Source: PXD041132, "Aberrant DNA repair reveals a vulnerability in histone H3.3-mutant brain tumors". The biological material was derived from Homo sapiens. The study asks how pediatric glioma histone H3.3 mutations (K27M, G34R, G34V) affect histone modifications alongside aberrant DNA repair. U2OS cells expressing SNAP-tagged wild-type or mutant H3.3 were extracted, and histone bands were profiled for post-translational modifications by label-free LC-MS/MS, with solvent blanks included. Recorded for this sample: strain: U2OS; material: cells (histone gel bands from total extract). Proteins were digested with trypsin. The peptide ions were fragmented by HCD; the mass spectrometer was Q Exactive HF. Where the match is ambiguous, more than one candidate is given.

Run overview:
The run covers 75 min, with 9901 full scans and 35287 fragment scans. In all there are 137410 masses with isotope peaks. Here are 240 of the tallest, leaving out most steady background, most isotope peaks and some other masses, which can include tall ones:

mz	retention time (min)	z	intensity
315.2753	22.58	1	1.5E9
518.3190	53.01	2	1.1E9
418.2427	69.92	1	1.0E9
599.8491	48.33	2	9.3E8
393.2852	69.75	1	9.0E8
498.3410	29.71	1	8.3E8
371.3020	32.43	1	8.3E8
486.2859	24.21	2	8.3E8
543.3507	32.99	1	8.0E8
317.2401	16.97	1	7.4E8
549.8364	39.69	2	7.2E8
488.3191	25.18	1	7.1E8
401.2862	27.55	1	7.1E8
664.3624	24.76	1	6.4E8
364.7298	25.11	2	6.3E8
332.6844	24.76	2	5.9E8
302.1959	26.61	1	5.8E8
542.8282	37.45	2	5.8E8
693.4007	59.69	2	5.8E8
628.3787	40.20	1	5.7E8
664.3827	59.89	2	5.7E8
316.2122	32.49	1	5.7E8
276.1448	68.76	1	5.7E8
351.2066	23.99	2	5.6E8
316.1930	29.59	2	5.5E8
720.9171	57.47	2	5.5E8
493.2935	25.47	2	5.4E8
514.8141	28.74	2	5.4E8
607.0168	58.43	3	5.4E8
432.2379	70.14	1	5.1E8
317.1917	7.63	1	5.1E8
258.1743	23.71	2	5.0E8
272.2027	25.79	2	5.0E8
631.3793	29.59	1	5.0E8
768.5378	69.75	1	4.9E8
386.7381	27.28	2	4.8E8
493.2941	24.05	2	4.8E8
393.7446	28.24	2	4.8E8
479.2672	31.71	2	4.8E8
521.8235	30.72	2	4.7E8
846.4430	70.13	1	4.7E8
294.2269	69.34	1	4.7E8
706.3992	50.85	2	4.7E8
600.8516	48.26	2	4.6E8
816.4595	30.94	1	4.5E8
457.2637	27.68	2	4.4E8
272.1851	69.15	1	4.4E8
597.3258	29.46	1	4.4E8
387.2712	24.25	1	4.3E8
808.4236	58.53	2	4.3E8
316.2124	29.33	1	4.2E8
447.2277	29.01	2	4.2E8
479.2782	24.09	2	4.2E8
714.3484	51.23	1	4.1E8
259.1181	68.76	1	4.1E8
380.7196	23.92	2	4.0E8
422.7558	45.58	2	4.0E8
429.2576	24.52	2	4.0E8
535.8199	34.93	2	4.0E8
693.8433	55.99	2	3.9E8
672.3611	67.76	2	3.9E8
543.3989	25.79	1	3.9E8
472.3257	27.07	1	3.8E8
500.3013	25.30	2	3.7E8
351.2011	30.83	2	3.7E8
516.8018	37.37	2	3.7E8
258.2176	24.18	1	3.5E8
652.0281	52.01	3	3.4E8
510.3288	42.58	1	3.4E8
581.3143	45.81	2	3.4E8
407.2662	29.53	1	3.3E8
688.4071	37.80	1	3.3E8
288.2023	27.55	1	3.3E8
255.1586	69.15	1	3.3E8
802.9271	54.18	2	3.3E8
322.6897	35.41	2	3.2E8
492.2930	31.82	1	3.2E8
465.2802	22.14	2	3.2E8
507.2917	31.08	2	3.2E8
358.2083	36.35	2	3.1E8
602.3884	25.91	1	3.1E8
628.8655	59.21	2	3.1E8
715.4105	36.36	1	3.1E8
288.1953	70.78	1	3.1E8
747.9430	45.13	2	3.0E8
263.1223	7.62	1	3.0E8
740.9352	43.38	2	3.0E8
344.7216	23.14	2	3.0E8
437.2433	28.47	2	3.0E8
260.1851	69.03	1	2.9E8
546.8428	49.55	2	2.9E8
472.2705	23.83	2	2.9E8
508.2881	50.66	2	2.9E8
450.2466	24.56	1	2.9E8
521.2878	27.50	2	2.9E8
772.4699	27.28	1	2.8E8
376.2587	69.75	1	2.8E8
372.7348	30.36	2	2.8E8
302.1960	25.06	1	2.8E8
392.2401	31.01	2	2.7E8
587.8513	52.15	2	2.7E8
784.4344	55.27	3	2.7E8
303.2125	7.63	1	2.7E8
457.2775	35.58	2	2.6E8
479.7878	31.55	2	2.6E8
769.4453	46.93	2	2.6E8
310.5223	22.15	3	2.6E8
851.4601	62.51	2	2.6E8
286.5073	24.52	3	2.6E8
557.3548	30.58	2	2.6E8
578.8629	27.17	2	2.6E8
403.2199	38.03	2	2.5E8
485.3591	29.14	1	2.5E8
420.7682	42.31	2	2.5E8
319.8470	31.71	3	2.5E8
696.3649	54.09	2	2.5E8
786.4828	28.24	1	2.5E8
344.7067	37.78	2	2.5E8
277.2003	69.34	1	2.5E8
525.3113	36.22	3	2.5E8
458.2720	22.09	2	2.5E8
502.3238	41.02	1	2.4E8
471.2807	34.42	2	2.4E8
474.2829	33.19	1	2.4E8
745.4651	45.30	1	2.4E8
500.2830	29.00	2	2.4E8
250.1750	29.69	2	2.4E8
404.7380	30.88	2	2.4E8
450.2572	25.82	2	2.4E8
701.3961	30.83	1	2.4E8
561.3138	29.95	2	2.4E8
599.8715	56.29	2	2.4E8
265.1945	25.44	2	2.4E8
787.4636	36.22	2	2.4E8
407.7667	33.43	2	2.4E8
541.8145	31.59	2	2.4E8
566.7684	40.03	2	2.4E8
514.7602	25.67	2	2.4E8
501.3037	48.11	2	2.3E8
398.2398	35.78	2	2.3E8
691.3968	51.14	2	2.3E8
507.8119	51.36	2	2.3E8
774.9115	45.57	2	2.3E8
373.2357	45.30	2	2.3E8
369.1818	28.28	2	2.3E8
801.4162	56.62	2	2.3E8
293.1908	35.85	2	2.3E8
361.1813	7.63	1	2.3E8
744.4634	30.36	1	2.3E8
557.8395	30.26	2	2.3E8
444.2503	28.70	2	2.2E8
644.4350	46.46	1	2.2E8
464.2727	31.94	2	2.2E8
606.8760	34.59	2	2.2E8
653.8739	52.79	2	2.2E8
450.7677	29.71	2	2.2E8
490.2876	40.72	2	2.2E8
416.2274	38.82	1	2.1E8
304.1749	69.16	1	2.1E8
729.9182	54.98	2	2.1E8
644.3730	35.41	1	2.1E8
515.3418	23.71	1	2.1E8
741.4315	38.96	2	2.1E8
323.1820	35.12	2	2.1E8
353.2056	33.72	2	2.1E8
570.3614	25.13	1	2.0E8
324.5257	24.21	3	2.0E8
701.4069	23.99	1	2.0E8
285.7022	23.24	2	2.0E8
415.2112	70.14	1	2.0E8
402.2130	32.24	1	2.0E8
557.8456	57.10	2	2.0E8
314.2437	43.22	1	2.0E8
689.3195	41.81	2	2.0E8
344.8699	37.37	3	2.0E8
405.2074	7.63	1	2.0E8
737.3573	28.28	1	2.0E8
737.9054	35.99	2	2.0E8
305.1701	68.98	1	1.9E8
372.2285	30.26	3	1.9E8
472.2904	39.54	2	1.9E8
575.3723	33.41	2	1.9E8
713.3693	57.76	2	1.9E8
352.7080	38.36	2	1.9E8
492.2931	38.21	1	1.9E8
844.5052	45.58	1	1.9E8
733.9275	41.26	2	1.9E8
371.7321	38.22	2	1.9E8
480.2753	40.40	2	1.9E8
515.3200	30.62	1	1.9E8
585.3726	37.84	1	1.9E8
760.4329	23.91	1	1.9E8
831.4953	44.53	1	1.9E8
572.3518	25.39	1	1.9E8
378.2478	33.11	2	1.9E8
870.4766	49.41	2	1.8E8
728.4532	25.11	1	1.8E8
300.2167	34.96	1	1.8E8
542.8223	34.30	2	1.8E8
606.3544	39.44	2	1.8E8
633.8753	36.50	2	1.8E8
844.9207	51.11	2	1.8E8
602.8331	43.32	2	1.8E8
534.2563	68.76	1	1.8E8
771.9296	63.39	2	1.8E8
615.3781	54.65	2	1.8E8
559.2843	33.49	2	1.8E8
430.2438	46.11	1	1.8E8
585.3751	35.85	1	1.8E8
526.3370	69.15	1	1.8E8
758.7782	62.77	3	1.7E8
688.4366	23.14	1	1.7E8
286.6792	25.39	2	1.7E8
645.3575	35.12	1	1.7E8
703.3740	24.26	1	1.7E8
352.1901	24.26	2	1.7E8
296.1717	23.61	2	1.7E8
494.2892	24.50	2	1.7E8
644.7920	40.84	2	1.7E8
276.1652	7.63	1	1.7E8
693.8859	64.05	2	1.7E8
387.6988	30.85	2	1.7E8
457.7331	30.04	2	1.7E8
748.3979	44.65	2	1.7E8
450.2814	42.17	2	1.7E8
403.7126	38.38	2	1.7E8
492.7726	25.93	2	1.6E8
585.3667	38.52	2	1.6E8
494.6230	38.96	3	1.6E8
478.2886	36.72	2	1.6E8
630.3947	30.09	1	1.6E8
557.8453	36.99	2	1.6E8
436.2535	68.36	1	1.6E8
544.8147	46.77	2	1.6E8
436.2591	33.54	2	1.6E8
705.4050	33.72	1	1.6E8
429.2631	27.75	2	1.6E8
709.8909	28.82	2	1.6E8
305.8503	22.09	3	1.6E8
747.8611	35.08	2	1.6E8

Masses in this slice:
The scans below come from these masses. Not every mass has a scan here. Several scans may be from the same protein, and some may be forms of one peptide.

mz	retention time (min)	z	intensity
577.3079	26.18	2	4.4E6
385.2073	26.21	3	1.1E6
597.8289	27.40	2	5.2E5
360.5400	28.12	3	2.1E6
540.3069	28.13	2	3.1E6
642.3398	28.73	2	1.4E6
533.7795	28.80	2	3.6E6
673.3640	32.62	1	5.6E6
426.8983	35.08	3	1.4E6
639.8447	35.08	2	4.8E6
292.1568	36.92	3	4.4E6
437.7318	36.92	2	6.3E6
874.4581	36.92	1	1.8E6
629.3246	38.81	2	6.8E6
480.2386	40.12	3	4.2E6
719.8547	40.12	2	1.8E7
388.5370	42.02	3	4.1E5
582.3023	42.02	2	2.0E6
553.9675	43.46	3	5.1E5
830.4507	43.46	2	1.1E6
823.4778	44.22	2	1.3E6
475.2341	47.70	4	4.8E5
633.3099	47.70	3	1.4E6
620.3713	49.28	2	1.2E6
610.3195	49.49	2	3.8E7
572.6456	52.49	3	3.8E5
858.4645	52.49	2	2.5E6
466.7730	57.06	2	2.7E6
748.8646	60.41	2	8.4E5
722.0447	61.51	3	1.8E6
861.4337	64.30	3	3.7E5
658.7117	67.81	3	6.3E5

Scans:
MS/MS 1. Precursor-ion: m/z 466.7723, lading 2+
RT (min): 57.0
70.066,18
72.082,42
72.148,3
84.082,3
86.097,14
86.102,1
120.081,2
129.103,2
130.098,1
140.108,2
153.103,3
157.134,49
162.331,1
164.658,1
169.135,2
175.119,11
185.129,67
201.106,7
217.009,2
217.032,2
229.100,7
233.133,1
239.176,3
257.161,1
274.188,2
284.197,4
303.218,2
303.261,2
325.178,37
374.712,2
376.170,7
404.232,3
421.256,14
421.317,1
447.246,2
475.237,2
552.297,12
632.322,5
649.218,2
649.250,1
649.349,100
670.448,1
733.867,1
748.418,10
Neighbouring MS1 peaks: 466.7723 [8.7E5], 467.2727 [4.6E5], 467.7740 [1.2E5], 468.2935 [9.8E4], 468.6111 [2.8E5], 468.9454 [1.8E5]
Matched peaks: 70.07: P immonium, 72.08: V immonium, 86.10: L/I immonium, 120.08: F immonium, 157.13: a2, 175.12: y1, 185.13: b2, 201.11: internal PM-CO, 229.10: internal PM, 257.16: y2-NH3, 274.19: y2, 284.20: b3, 325.18: y5++, 374.71: y6++, 376.17: internal PMF, 404.23: y3-NH3, 421.26: y3, 475.24: internal VPMF, 552.30: y4, 632.32: y5-NH3, 649.35: y5, 748.42: y6
Best hit: ALVPMFVR
How sure: confident

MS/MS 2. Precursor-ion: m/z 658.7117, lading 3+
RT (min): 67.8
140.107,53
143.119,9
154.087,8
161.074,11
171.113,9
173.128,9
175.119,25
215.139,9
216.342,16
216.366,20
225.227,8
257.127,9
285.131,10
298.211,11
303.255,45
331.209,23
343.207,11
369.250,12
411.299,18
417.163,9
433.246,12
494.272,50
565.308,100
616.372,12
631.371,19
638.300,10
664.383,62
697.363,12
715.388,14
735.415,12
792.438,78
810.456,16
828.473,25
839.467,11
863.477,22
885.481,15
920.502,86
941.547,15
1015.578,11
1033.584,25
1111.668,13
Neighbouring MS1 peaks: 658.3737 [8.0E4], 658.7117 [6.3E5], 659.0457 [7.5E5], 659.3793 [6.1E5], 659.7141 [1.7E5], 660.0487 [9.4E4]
Matched peaks: 143.12: internal LG-CO, 161.07: a2, 171.11: internal LG, 175.12: y1, 257.13: internal GAGA, 298.21: internal LK[Propionyl], 331.21: y3, 369.25: internal ALK[Propionyl], 411.30: internal LK[Propionyl]L, 494.27: y4, 565.31: y5, 664.38: y6, 697.36: b7-H2O, 715.39: b7, 735.42: y7, 792.44: y8, 810.46: b8-H2O, 828.47: b8, 863.48: y9, 920.50: y10, 941.55: b9, 1033.58: y11, 1111.67: b11
Best hit: GMGTALK[Propionyl]LLLGAGAVAYGVR
How sure: probable

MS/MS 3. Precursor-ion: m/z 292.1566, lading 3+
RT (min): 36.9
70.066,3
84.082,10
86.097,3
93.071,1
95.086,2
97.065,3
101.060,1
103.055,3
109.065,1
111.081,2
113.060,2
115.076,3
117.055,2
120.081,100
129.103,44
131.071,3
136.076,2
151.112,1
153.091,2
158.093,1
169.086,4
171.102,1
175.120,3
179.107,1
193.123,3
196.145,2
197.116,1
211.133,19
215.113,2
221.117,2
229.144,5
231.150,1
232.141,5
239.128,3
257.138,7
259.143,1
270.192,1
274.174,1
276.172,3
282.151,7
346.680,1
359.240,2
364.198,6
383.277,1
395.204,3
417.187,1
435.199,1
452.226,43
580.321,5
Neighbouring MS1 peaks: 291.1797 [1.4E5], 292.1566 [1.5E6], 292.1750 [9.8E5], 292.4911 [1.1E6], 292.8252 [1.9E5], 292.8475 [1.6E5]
Matched peaks: 84.08: K-NH3 immonium, 120.08: F immonium, 136.08: Y immonium, 158.09: y1-NH3, 175.12: y1, 215.11: y2-NH3, 232.14: y2, 276.17: internal FK, 282.15: y5-NH3++, 364.20: y6++, 395.20: y3, 435.20: y4-NH3, 452.23: y4, 580.32: y5
Best hit: FFKGYGR
How sure: confident

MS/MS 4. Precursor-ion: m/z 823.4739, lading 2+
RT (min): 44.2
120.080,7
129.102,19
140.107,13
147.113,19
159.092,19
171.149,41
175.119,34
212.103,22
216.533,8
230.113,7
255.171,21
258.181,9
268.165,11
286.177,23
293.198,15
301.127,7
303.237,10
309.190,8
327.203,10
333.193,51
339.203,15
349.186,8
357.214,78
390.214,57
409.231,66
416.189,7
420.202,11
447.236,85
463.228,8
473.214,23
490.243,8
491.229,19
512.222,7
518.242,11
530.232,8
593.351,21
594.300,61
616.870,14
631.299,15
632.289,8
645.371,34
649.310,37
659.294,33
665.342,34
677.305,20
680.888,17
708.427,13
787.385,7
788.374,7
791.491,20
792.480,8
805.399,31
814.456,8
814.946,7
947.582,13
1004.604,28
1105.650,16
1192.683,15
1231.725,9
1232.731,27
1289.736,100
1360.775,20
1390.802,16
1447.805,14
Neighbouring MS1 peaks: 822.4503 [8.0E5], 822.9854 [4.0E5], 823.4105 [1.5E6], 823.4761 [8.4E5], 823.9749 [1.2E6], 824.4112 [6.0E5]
Matched peaks: none made
Best hit: unidentified

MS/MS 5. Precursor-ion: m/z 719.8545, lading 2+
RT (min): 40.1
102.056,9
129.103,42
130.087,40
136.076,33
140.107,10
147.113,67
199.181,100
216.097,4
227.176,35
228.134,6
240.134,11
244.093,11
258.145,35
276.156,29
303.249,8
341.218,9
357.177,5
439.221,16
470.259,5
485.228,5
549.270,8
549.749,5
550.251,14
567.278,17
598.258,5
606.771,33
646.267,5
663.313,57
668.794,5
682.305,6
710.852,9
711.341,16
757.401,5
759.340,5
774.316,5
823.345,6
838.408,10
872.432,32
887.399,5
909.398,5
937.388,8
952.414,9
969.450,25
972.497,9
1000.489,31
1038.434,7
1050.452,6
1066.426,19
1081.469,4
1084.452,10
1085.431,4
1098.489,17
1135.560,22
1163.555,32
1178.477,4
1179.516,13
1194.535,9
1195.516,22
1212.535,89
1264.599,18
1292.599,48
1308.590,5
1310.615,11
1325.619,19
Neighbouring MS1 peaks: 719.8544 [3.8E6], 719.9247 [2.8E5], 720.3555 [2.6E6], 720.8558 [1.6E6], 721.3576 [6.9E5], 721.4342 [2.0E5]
Matched peaks: 102.06: E immonium, 129.10: y1-H2O, 130.09: y1-NH3, 136.08: Y immonium, 147.11: y1, 199.18: a2, 216.10: internal NE-CO, 227.18: b2, 228.13: internal LN, 244.09: internal NE, 258.15: y2-H2O, 276.16: y2, 341.22: b3, 357.18: internal LNE, 439.22: y3, 470.26: b4, 485.23: y7++, 549.27: y4-H2O, 549.75: y8++, 550.25: y4-NH3, 567.28: y4, 598.26: y9-NH3++, 606.77: y9++, 663.31: y10++, 682.31: y5, 710.85: precursor-H2O++, 711.34: precursor-NH3++, 757.40: b6, 838.41: y6, 872.43: b7, 952.41: y7-NH3, 969.45: y7, 972.50: a8, 1000.49: b8, 1081.47: y8-NH3, 1098.49: y8, 1135.56: a9, 1163.56: b9, 1194.54: y9-H2O, 1195.52: y9-NH3, 1212.54: y9, 1264.60: a10, 1292.60: b10, 1308.59: y10-NH3, 1325.62: y10
Best hit: ILNEMRDQYEK
How sure: confident

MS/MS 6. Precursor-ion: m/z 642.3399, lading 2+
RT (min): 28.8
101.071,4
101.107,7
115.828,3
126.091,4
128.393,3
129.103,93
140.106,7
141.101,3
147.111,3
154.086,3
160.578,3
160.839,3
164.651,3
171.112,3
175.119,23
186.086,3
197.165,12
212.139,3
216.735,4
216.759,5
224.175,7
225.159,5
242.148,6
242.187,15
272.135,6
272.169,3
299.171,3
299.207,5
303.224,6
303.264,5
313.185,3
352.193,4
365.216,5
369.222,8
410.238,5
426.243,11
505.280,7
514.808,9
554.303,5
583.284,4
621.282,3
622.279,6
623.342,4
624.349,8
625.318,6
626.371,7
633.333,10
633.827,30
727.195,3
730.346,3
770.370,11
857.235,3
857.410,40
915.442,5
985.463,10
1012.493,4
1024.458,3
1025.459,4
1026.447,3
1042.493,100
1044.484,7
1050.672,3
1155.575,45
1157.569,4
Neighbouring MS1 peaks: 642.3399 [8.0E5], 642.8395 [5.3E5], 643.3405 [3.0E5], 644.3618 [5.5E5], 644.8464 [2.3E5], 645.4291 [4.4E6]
Matched peaks: 101.07: Q immonium, 101.11: a1, 171.11: internal LG, 175.12: y1, 186.09: internal GQ, 224.18: b2-H2O, 225.16: b2-NH3, 242.19: b2, 272.17: y2, 299.17: internal LGQ, 299.21: b3, 352.19: y3-NH3, 369.22: y3, 410.24: b4-NH3, 426.24: y4, 554.30: y5, 625.32: b6-H2O, 633.33: precursor-H2O++, 633.83: precursor-NH3++, 770.37: y7, 857.41: y8, 915.44: b9, 985.46: y9, 1012.49: b10, 1025.46: y10-NH3, 1042.49: y10, 1155.58: y11
Best hit: KLGQSESQGPPR
How sure: confident

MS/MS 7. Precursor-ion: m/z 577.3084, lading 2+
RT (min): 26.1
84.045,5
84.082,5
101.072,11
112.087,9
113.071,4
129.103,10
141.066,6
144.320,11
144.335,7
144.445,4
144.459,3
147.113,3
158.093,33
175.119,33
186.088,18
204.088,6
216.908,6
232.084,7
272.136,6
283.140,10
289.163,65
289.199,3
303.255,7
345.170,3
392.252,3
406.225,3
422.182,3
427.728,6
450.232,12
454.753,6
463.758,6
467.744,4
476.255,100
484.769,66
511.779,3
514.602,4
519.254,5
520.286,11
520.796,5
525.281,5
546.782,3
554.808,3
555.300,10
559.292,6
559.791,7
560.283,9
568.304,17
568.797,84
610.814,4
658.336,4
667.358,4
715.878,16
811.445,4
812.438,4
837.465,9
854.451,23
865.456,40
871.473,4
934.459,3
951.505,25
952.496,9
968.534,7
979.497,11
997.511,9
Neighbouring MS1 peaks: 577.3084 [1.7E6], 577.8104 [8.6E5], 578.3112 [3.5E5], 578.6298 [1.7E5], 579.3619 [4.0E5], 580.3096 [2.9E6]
Matched peaks: 84.05: E-H2O immonium, 112.09: R-NH3 immonium, 158.09: a2, 175.12: y1, 186.09: b2, 272.14: y2-NH3, 283.14: b3, 289.16: y2, 427.73: y7-NH3++, 476.26: y8-NH3++, 484.77: y8++, 511.78: y9-NH3++, 519.25: y4, 520.29: y9++, 568.30: precursor-H2O++, 568.80: precursor-NH3++, 837.47: a8, 854.45: y7-NH3, 865.46: b8, 871.47: y7, 951.51: y8-NH3, 968.53: y8, 979.50: b9
Best hit: NAPPVRTENR
How sure: confident

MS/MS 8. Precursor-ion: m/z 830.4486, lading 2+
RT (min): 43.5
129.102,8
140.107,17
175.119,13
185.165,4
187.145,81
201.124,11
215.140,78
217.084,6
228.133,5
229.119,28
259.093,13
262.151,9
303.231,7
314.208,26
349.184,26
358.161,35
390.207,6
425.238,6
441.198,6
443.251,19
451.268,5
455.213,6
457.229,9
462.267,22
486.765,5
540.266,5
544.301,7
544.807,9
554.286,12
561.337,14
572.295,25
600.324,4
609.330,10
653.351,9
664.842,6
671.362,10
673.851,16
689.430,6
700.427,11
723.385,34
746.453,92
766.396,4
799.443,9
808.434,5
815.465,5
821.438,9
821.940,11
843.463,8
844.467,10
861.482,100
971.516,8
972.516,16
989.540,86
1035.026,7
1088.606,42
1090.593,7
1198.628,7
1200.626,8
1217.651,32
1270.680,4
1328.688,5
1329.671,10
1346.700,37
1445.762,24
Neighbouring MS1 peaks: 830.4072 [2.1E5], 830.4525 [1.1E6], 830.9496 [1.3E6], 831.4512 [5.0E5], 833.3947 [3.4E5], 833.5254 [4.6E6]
Matched peaks: 175.12: y1, 187.15: a2, 201.12: internal IS, 215.14: b2, 228.13: internal VQ, 229.12: internal VE, 259.09: internal EE, 262.15: y2, 314.21: b3, 349.18: y3, 358.16: internal VEE, 425.24: b4-H2O, 443.25: b4, 457.23: internal VEEV, 462.27: y4, 486.77: y9-NH3++, 544.30: a5, 544.81: y10++, 554.29: b5-H2O, 561.34: y5, 572.30: b5, 600.32: y11-H2O++, 609.33: y11++, 653.35: b6-H2O, 664.84: y12-H2O++, 671.36: b6, 673.85: y12++, 689.43: y6, 723.39: y13++, 746.45: y7, 821.44: precursor-H2O++, 821.94: precursor-NH3++, 843.46: y8-H2O, 861.48: y8, 972.52: y9-NH3, 989.54: y9, 1088.61: y10, 1198.63: b11, 1200.63: y11-NH3, 1217.65: y11, 1328.69: y12-H2O, 1329.67: y12-NH3, 1346.70: y12, 1445.76: y13
Best hit: TIVEEVQDGKVISSR
How sure: confident

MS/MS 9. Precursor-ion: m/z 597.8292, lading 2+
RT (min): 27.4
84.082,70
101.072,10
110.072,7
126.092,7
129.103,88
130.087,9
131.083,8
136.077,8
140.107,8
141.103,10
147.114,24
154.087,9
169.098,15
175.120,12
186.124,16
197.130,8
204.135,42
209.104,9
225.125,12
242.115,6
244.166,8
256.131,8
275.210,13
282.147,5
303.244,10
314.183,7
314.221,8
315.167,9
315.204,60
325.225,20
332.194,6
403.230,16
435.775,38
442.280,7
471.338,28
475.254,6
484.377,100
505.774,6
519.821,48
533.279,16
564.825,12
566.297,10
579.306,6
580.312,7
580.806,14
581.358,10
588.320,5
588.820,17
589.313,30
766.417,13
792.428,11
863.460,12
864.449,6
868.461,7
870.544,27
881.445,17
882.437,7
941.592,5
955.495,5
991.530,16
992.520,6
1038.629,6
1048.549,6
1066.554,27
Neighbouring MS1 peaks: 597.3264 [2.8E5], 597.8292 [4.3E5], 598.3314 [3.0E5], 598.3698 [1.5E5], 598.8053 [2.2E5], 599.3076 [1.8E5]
Matched peaks: 84.08: K-NH3 immonium, 101.07: Q immonium, 129.10: y1-H2O, 130.09: y1-NH3, 136.08: Y immonium, 147.11: y1, 169.10: b2-NH3, 186.12: b2, 204.14: y2, 314.18: y3-H2O, 314.22: b3, 315.17: y3-NH3, 332.19: y3, 403.23: y4, 566.30: y5, 588.82: precursor-H2O++, 589.31: precursor-NH3++, 766.42: y7, 792.43: b7, 863.46: b8, 881.45: y8, 991.53: b9, 992.52: y9-NH3, 1048.55: b10, 1066.55: y10
Best hit: KGKDSLYAQGK
How sure: confident

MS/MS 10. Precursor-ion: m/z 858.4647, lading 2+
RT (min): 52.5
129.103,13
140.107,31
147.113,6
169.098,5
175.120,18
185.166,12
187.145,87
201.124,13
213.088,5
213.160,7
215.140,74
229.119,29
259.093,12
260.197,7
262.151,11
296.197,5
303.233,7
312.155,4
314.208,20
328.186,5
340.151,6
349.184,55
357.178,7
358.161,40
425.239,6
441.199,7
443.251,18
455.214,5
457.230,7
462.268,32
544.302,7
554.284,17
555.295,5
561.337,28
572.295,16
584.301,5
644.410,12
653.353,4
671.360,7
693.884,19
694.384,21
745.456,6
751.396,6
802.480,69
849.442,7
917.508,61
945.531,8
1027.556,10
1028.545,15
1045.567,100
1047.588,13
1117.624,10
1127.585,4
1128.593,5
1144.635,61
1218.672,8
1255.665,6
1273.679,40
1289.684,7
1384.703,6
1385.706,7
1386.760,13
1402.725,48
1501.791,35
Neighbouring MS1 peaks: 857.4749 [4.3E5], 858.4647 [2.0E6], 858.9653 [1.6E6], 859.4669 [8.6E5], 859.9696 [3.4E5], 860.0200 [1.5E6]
Relative to scan 8, this peptide measures about 56.03 Da heavier. The peaks in common include that scan's b4, b5, b6, y1, y2, y3, y4 and y5. Moved by the same mass: that scan's y6 to 745.46, y7 to 802.48, y8 to 917.51, y9 to 1045.57, y10 to 1144.64.
Matched peaks: 175.12: y1, 185.17: internal IV-CO, 187.15: a2, 201.12: internal IS, 213.16: internal IV, 215.14: b2, 229.12: internal VE, 259.09: internal EE, 262.15: y2, 296.20: b3-H2O, 314.21: b3, 340.15: internal VEE-H2O, 349.18: y3, 357.18: internal EVQ, 358.16: internal VEE, 425.24: b4-H2O, 443.25: b4, 457.23: internal VEEV, 462.27: y4, 544.30: a5, 554.28: b5-H2O, 561.34: y5, 572.30: b5, 653.35: b6-H2O, 671.36: b6, 745.46: y6, 751.40: y13++, 802.48: y7, 917.51: y8, 1027.56: y9-H2O, 1028.55: y9-NH3, 1045.57: y9, 1144.64: y10, 1255.67: y11-H2O, 1273.68: y11, 1384.70: y12-H2O, 1385.71: y12-NH3, 1402.73: y12, 1501.79: y13
Best hit: TIVEEVQDGK[Propionyl]VISSR
How sure: probable

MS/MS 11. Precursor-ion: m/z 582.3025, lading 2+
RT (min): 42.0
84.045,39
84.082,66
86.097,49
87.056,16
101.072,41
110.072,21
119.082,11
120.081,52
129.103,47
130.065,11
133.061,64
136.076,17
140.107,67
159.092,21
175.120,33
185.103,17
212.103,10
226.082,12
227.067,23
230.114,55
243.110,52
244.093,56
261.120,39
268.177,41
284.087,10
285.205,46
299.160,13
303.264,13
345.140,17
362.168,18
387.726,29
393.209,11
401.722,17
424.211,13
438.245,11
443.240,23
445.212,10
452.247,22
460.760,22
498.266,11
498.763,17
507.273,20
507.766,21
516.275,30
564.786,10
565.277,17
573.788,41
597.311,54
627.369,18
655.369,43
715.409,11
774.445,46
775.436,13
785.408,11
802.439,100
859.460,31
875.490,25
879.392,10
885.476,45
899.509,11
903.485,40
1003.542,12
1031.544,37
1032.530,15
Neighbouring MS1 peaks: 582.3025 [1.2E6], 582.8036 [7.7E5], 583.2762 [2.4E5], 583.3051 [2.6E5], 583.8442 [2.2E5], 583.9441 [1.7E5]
Matched peaks: 84.05: Q-NH3 immonium, 84.08: K-NH3 immonium, 87.06: N immonium, 101.07: Q immonium, 120.08: F immonium, 133.06: y1, 159.09: W immonium, 212.10: internal TQ-H2O, 230.11: internal TQ, 243.11: y2-H2O, 244.09: y2-NH3, 261.12: y2, 268.18: b2-NH3, 285.21: b2, 345.14: y3-NH3, 362.17: y3, 393.21: b6-NH3++, 401.72: b6++, 443.24: b7-H2O++, 452.25: b7++, 507.27: b8-H2O++, 507.77: b8-NH3++, 516.28: b8++, 573.79: precursor-NH3++, 627.37: a5, 655.37: b5, 774.45: a6, 785.41: b6-NH3, 802.44: b6, 875.49: a7, 885.48: b7-H2O, 903.49: b7, 1031.54: b8
Best hit: KRPSWFTQN
How sure: confident

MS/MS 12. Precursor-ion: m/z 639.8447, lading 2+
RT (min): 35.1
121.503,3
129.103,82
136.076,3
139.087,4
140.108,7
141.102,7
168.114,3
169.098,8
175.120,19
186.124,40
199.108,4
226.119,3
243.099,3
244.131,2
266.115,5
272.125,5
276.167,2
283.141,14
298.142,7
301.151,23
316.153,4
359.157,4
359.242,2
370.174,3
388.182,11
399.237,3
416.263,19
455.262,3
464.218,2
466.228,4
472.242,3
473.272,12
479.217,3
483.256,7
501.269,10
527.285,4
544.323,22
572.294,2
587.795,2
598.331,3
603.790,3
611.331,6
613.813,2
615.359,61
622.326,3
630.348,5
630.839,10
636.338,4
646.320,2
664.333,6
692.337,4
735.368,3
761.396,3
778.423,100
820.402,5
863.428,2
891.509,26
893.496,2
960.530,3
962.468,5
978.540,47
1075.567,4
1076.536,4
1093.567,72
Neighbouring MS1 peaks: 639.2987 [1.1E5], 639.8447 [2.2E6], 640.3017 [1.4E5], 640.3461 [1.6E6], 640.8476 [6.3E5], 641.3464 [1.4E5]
Matched peaks: 136.08: Y immonium, 168.11: b2-H2O, 169.10: b2-NH3, 175.12: y1, 186.12: b2, 244.13: internal KD, 283.14: b3-H2O, 298.14: internal DSL-H2O, 301.15: b3, 316.15: internal DSL, 359.24: y2, 370.17: b4-H2O, 388.18: b4, 399.24: y3-NH3, 416.26: y3, 473.27: a5, 479.22: internal DSLY, 483.26: b5-H2O, 501.27: b5, 544.32: y4, 598.33: y5-NH3, 611.33: y10++, 615.36: y5, 630.84: precursor-H2O++, 636.34: a6, 646.32: b6-H2O, 664.33: b6, 735.37: b7, 761.40: y6-NH3, 778.42: y6, 863.43: b8, 891.51: y7, 960.53: y8-H2O, 978.54: y8, 1076.54: y9-NH3, 1093.57: y9
Best hit: GKDSLYAQGK[Propionyl]R
How sure: probable

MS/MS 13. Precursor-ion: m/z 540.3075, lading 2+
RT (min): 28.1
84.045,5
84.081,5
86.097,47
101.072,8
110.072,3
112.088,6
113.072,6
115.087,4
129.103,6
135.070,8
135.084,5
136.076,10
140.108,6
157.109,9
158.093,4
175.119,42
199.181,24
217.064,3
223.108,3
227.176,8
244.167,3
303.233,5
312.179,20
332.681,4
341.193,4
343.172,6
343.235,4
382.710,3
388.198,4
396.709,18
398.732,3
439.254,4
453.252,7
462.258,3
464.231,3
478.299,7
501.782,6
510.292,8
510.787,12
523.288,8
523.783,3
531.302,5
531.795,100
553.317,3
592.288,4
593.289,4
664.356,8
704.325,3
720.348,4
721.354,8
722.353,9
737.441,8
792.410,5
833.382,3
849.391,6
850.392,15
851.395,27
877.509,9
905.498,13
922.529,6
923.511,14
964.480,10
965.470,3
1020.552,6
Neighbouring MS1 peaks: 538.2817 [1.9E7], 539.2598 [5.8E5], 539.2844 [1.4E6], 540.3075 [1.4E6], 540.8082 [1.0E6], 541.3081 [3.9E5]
Matched peaks: 84.05: E-H2O immonium, 86.10: L/I immonium, 101.07: Q immonium, 110.07: H immonium, 112.09: R-NH3 immonium, 157.11: y1-H2O, 158.09: y1-NH3, 175.12: y1, 332.68: b5++, 343.17: b3, 388.20: b6-NH3++, 396.71: b6++, 453.25: b7++, 462.26: y7++, 531.30: precursor-H2O++, 531.80: precursor-NH3++, 553.32: y4, 664.36: b5, 737.44: y5, 792.41: b6, 905.50: b7, 923.51: y7
Best hit: RGEK[Propionyl]HQLR
How sure: probable

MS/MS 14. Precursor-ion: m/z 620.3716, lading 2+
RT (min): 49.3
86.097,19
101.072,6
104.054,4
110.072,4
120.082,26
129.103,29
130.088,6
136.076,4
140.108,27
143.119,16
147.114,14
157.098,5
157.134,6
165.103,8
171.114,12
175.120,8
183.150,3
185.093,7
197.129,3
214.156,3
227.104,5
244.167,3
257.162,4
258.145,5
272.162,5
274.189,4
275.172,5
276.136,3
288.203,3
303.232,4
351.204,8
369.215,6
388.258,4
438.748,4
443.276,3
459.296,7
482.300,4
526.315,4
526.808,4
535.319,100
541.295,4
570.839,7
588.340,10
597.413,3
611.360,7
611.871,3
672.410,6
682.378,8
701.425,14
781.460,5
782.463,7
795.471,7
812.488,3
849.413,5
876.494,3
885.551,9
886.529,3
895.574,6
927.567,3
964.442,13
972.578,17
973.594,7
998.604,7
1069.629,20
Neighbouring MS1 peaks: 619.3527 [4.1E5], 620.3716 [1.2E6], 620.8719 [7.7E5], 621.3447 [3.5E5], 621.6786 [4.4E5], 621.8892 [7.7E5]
Matched peaks: 86.10: L/I immonium, 101.07: Q immonium, 129.10: y1-H2O, 130.09: y1-NH3, 143.12: a2, 147.11: y1, 157.10: internal PS-CO, 171.11: b2, 185.09: internal PS, 244.17: internal SK[Propionyl]-CO, 257.16: y2-H2O, 258.15: y2-NH3, 272.16: internal SK[Propionyl], 275.17: y2, 351.20: internal PSK[Propionyl]-H2O, 369.22: internal PSK[Propionyl], 388.26: y3, 443.28: y7++, 459.30: y4, 482.30: internal PSK[Propionyl]L, 526.32: y9-H2O++, 526.81: y9-NH3++, 535.32: y9++, 570.84: y10++, 588.34: y5, 682.38: internal PSK[Propionyl]LEA, 701.43: y6, 885.55: y7, 972.58: y8, 1069.63: y9
Best hit: VAPSK[Propionyl]LEALQK
How sure: probable

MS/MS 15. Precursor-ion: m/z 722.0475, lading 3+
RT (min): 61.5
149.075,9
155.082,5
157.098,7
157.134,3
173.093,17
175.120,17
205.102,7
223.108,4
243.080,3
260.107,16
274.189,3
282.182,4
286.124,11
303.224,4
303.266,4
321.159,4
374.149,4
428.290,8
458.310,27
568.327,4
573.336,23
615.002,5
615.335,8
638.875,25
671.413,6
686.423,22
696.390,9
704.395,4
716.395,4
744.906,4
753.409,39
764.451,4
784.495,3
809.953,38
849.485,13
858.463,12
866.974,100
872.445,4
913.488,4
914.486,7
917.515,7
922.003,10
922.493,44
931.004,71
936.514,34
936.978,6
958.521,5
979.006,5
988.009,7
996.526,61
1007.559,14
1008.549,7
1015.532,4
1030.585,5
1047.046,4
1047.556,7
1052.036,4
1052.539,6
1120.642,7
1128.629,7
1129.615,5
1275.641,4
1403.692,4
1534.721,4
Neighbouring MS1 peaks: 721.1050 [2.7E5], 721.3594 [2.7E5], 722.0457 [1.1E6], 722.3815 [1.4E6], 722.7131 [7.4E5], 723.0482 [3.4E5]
Matched peaks: 155.08: b2-H2O, 173.09: b2, 175.12: y1, 260.11: internal MQ, 274.19: y2, 286.12: b3-H2O, 374.15: internal MQN, 458.31: y3, 573.34: y4, 638.88: y10++, 686.42: y5, 696.39: y11++, 753.41: y12++, 809.95: y13++, 849.49: y6, 858.46: y14-NH3++, 866.97: y14++, 922.00: y15-H2O++, 922.49: y15-NH3++, 931.00: y15++, 936.51: y7, 936.98: b16-H2O++, 988.01: y16-NH3++, 996.53: y16++, 1007.56: y8, 1047.05: y17++, 1047.56: y17++ isotope, 1120.64: y9
Best hit: ATMQNLNDRLASYLDK[Propionyl]VR
How sure: probable

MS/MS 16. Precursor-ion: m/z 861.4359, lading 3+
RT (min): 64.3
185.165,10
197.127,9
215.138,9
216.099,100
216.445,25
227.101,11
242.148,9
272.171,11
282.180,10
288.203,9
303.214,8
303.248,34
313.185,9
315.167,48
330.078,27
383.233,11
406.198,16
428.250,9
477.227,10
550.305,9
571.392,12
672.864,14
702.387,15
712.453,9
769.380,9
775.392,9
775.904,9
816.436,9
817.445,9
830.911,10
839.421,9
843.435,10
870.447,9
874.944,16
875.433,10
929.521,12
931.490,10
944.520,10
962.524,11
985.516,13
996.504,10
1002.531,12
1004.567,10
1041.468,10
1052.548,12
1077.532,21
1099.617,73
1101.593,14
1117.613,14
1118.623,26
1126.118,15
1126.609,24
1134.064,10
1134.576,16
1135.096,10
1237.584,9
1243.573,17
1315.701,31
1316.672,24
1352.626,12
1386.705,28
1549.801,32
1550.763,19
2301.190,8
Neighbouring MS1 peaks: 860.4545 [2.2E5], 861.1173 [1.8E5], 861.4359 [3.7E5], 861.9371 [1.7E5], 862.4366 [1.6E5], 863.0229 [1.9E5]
Matched peaks: 216.10: b2, 227.10: internal EP, 303.21: y2, 313.19: internal LAQ, 315.17: b3, 406.20: internal LYE, 428.25: b4, 550.31: y9++, 775.39: y13++, 830.91: y14-NH3++, 839.42: y14++, 874.94: y15++, 931.49: y16++, 985.52: y8-NH3, 1077.53: y18++, 1099.62: y9, 1134.06: y19++, 1315.70: y11, 1386.71: y12, 1549.80: y13
Best hit: TNVLYELAQYASEPSEQELLRK with an M+1 precursor
How sure: possible
Other possibilities: TNVLYELAQ[Deamidated]YASEPSEQELLRK, unlikely
Either deamidation, or the instrument picked a heavier isotope.

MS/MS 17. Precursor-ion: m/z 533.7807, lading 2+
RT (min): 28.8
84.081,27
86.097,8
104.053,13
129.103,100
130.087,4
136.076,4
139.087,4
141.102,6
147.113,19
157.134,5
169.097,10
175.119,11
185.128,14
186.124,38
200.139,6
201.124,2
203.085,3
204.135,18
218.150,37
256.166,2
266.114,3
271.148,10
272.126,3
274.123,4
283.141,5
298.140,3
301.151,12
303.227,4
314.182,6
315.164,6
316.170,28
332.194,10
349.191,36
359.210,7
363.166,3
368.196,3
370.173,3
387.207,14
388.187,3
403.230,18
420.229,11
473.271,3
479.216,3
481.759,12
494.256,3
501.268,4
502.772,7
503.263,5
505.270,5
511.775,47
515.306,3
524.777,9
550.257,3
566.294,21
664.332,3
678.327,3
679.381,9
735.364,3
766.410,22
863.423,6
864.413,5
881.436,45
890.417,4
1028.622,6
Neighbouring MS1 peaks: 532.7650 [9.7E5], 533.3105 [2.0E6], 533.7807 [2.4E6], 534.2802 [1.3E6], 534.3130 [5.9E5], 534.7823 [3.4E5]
Compared with scan 9, this peptide measures about 128.10 Da lighter. Recurring here: that scan's y1, y2, y3, y4, y5, y7 and y8. Moved by the same mass: scan 9's b3 to 186.12 (b2 here), b7 to 664.33 (b6 here), b8 to 735.36 (b7 here), b9 to 863.42 (b8 here).
Matched peaks: 84.08: K-NH3 immonium, 86.10: L/I immonium, 129.10: y1-H2O, 130.09: y1-NH3, 136.08: Y immonium, 147.11: y1, 169.10: b2-NH3, 186.12: b2, 204.14: y2, 283.14: b3-H2O, 301.15: b3, 314.18: y3-H2O, 315.16: y3-NH3, 332.19: y3, 363.17: internal YAQ, 370.17: b4-H2O, 388.19: b4, 403.23: y4, 473.27: a5, 479.22: internal DSLY, 501.27: b5, 505.27: y9++, 524.78: precursor-H2O++, 566.29: y5, 664.33: b6, 679.38: y6, 735.36: b7, 766.41: y7, 863.42: b8, 864.41: y8-NH3, 881.44: y8
Best hit: GKDSLYAQGK
How sure: confident

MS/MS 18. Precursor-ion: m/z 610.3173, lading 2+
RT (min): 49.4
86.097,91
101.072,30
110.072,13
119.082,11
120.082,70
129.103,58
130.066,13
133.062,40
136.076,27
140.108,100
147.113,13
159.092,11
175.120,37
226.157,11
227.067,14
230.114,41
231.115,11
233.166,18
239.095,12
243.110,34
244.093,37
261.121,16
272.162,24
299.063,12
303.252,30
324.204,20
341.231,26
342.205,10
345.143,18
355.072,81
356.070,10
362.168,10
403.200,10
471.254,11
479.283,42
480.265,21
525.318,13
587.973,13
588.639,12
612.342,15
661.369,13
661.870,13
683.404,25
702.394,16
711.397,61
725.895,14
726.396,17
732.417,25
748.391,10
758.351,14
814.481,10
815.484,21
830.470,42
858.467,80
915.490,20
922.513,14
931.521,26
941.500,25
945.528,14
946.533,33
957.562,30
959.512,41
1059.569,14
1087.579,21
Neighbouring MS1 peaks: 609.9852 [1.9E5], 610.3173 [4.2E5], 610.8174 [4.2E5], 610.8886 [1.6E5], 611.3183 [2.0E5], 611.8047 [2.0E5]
Compared with scan 11, this peptide measures about 56.03 Da heavier. The peaks in common include that scan's y1, y2 and y3. Shifted by that mass, divided by the ion's charge: that scan's b2 to 341.23, b5 to 711.40, b6 to 858.47, b7 to 959.51, b7++ to 480.27.
Matched peaks: 101.07: Q immonium, 120.08: F immonium, 133.06: y1, 159.09: W immonium, 243.11: y2-H2O, 244.09: y2-NH3, 261.12: y2, 324.20: b2-NH3, 341.23: b2, 345.14: y3-NH3, 362.17: y3, 471.25: b7-H2O++, 480.27: b7++, 525.32: b4, 683.40: a5, 711.40: b5, 830.47: a6, 858.47: b6, 931.52: a7, 941.50: b7-H2O, 959.51: b7, 1087.58: b8
Best hit: K[Propionyl]RPSWFTQN
How sure: probable

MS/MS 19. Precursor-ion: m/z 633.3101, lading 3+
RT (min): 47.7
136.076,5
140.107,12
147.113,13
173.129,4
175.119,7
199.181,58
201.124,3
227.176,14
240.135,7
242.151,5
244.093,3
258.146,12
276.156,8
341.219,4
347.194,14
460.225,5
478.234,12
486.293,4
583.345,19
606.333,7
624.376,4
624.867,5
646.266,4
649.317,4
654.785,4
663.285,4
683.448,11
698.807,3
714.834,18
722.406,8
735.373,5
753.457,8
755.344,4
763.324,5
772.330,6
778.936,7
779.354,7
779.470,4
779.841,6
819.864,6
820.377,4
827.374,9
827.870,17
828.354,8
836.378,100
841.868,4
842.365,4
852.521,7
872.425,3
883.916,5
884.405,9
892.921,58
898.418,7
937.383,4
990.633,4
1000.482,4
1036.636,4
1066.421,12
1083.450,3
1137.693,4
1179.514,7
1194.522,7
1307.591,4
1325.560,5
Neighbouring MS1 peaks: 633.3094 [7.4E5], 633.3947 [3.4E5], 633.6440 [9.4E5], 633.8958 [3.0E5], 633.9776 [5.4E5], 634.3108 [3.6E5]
Relative to scan 5, the neutral mass is about 459.21 Da heavier. Recurring here: that scan's b2, b3, b7, b8, y1 and y2. Moved by the same mass, divided by the ion's charge: that scan's y7++ to 714.83 (y11++ here), y8++ to 779.35 (y12++ here), y9++ to 836.38 (y13++ here), y10++ to 892.92 (y14++ here).
Matched peaks: 136.08: Y immonium, 147.11: y1, 199.18: a2, 227.18: b2, 244.09: internal NE, 258.15: y2-H2O, 276.16: y2, 341.22: b3, 347.19: y3, 460.23: y4-H2O, 478.23: y4, 606.33: y5, 649.32: y10++, 714.83: y11++, 735.37: y6, 779.35: y12++, 827.37: y13-H2O++, 827.87: y13-NH3++, 836.38: y13++, 872.43: b7, 883.92: y14-H2O++, 884.41: y14-NH3++, 892.92: y14++, 1000.48: b8
Best hit: ILNEMRDQYEKMAEK
How sure: confident

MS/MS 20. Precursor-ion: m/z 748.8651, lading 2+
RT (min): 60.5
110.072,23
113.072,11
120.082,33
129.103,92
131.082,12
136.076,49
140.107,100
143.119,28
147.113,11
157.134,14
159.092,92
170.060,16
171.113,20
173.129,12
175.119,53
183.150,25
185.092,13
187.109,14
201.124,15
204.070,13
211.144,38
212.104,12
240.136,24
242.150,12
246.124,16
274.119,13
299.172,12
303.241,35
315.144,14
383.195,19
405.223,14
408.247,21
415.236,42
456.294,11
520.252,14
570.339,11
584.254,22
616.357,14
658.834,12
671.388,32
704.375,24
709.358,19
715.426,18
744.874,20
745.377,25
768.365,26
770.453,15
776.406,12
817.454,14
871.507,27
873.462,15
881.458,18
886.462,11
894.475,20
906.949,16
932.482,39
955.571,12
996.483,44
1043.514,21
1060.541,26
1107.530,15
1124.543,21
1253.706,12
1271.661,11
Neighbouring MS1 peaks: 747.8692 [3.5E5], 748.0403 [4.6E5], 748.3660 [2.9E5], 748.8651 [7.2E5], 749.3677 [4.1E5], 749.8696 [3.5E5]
Matched peaks: 120.08: F immonium, 159.09: W immonium, 175.12: y1, 187.11: b2, 405.22: y3-CH4SO, 520.25: y4-CH4SO, 584.25: y4, 704.38: y5-CH4SO, 768.37: y5, 817.45: y6-CH4SO, 881.46: y6, 932.48: y7-CH4SO, 996.48: y7, 1060.54: y8-CH4SO, 1124.54: y8
Best hit: VSWQDLK[Propionyl]DFM[Oxidation]R
How sure: probable

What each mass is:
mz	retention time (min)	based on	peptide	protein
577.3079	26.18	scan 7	NAPPVRTENR	SRSF5
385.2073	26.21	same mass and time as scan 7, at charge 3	NAPPVRTENR	SRSF5
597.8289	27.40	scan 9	KGKDSLYAQGK	RPL36A
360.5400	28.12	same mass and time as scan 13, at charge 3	RGEK[Propionyl]HQLR	PSMD9
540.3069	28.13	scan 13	RGEK[Propionyl]HQLR	PSMD9
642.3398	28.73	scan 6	KLGQSESQGPPR	PSMD9
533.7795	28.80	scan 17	GKDSLYAQGK	RPL36A
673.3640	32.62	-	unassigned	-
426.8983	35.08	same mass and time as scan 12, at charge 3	GKDSLYAQGK[Propionyl]R	RPL36A
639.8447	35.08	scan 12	GKDSLYAQGK[Propionyl]R	RPL36A
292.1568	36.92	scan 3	FFKGYGR	SRSF5
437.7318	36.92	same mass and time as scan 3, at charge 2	FFKGYGR	SRSF5
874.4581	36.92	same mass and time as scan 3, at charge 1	FFKGYGR	SRSF5
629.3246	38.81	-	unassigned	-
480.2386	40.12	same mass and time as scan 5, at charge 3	ILNEMRDQYEK	KRT17 (or a close relative), a contaminant
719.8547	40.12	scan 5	ILNEMRDQYEK	KRT17 (or a close relative), a contaminant
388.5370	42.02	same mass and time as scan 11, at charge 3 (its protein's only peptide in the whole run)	KRPSWFTQN	MRPL32 (rests on one peptide)
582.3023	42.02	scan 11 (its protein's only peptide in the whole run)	KRPSWFTQN	MRPL32 (rests on one peptide)
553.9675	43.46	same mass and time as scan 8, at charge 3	TIVEEVQDGKVISSR	KRT17 (or a close relative), a contaminant
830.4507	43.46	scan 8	TIVEEVQDGKVISSR	KRT17 (or a close relative), a contaminant
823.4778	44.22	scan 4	unassigned	-
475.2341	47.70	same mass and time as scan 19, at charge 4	ILNEMRDQYEKMAEK	KRT17 (or a close relative), a contaminant
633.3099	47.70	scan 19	ILNEMRDQYEKMAEK	KRT17 (or a close relative), a contaminant
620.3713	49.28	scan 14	VAPSK[Propionyl]LEALQK	NELFB (or a close relative)
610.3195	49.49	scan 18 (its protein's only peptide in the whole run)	K[Propionyl]RPSWFTQN	MRPL32 (rests on one peptide)
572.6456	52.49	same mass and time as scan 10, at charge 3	TIVEEVQDGK[Propionyl]VISSR	KRT17 (or a close relative), a contaminant
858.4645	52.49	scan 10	TIVEEVQDGK[Propionyl]VISSR	KRT17 (or a close relative), a contaminant
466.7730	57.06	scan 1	ALVPMFVR	POR
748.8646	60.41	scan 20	VSWQDLK[Propionyl]DFM[Oxidation]R	SRSF5
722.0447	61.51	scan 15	ATMQNLNDRLASYLDK[Propionyl]VR	KRT17 (or a close relative), a contaminant
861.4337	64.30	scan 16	TNVLYELAQYASEPSEQELLRK with an M+1 precursor (only a guess)	POR, if the peptide is right
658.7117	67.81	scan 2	GMGTALK[Propionyl]LLLGAGAVAYGVR	PHB2

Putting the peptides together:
- Scans 3, 7 and 20: 3 peptides of Serine/arginine-rich splicing factor 5 (SRSF5, Q13243). These scans cover residues 23-29, 100-109 and 119-129 of its 272 residues.
- Scans 5, 8, 10, 15 and 19: 4 peptides of Keratin, type I cytoskeletal 17 (KRT17, Q04695), a common contaminant. These scans cover residues 86-103, 252-266 and 410-424 of its 432 residues. 2 of the peptides could also come from a close relative.
- Scans 6 and 13: 2 peptides of 26S proteasome non-ATPase regulatory subunit 9 (PSMD9, O00233). These scans cover residues 123-134 and 195-202 of its 223 residues.
- Scans 9, 12 and 17: 3 peptides of Large ribosomal subunit protein eL42 (RPL36A, P83881). These scans cover residues 28-39 of its 106 residues.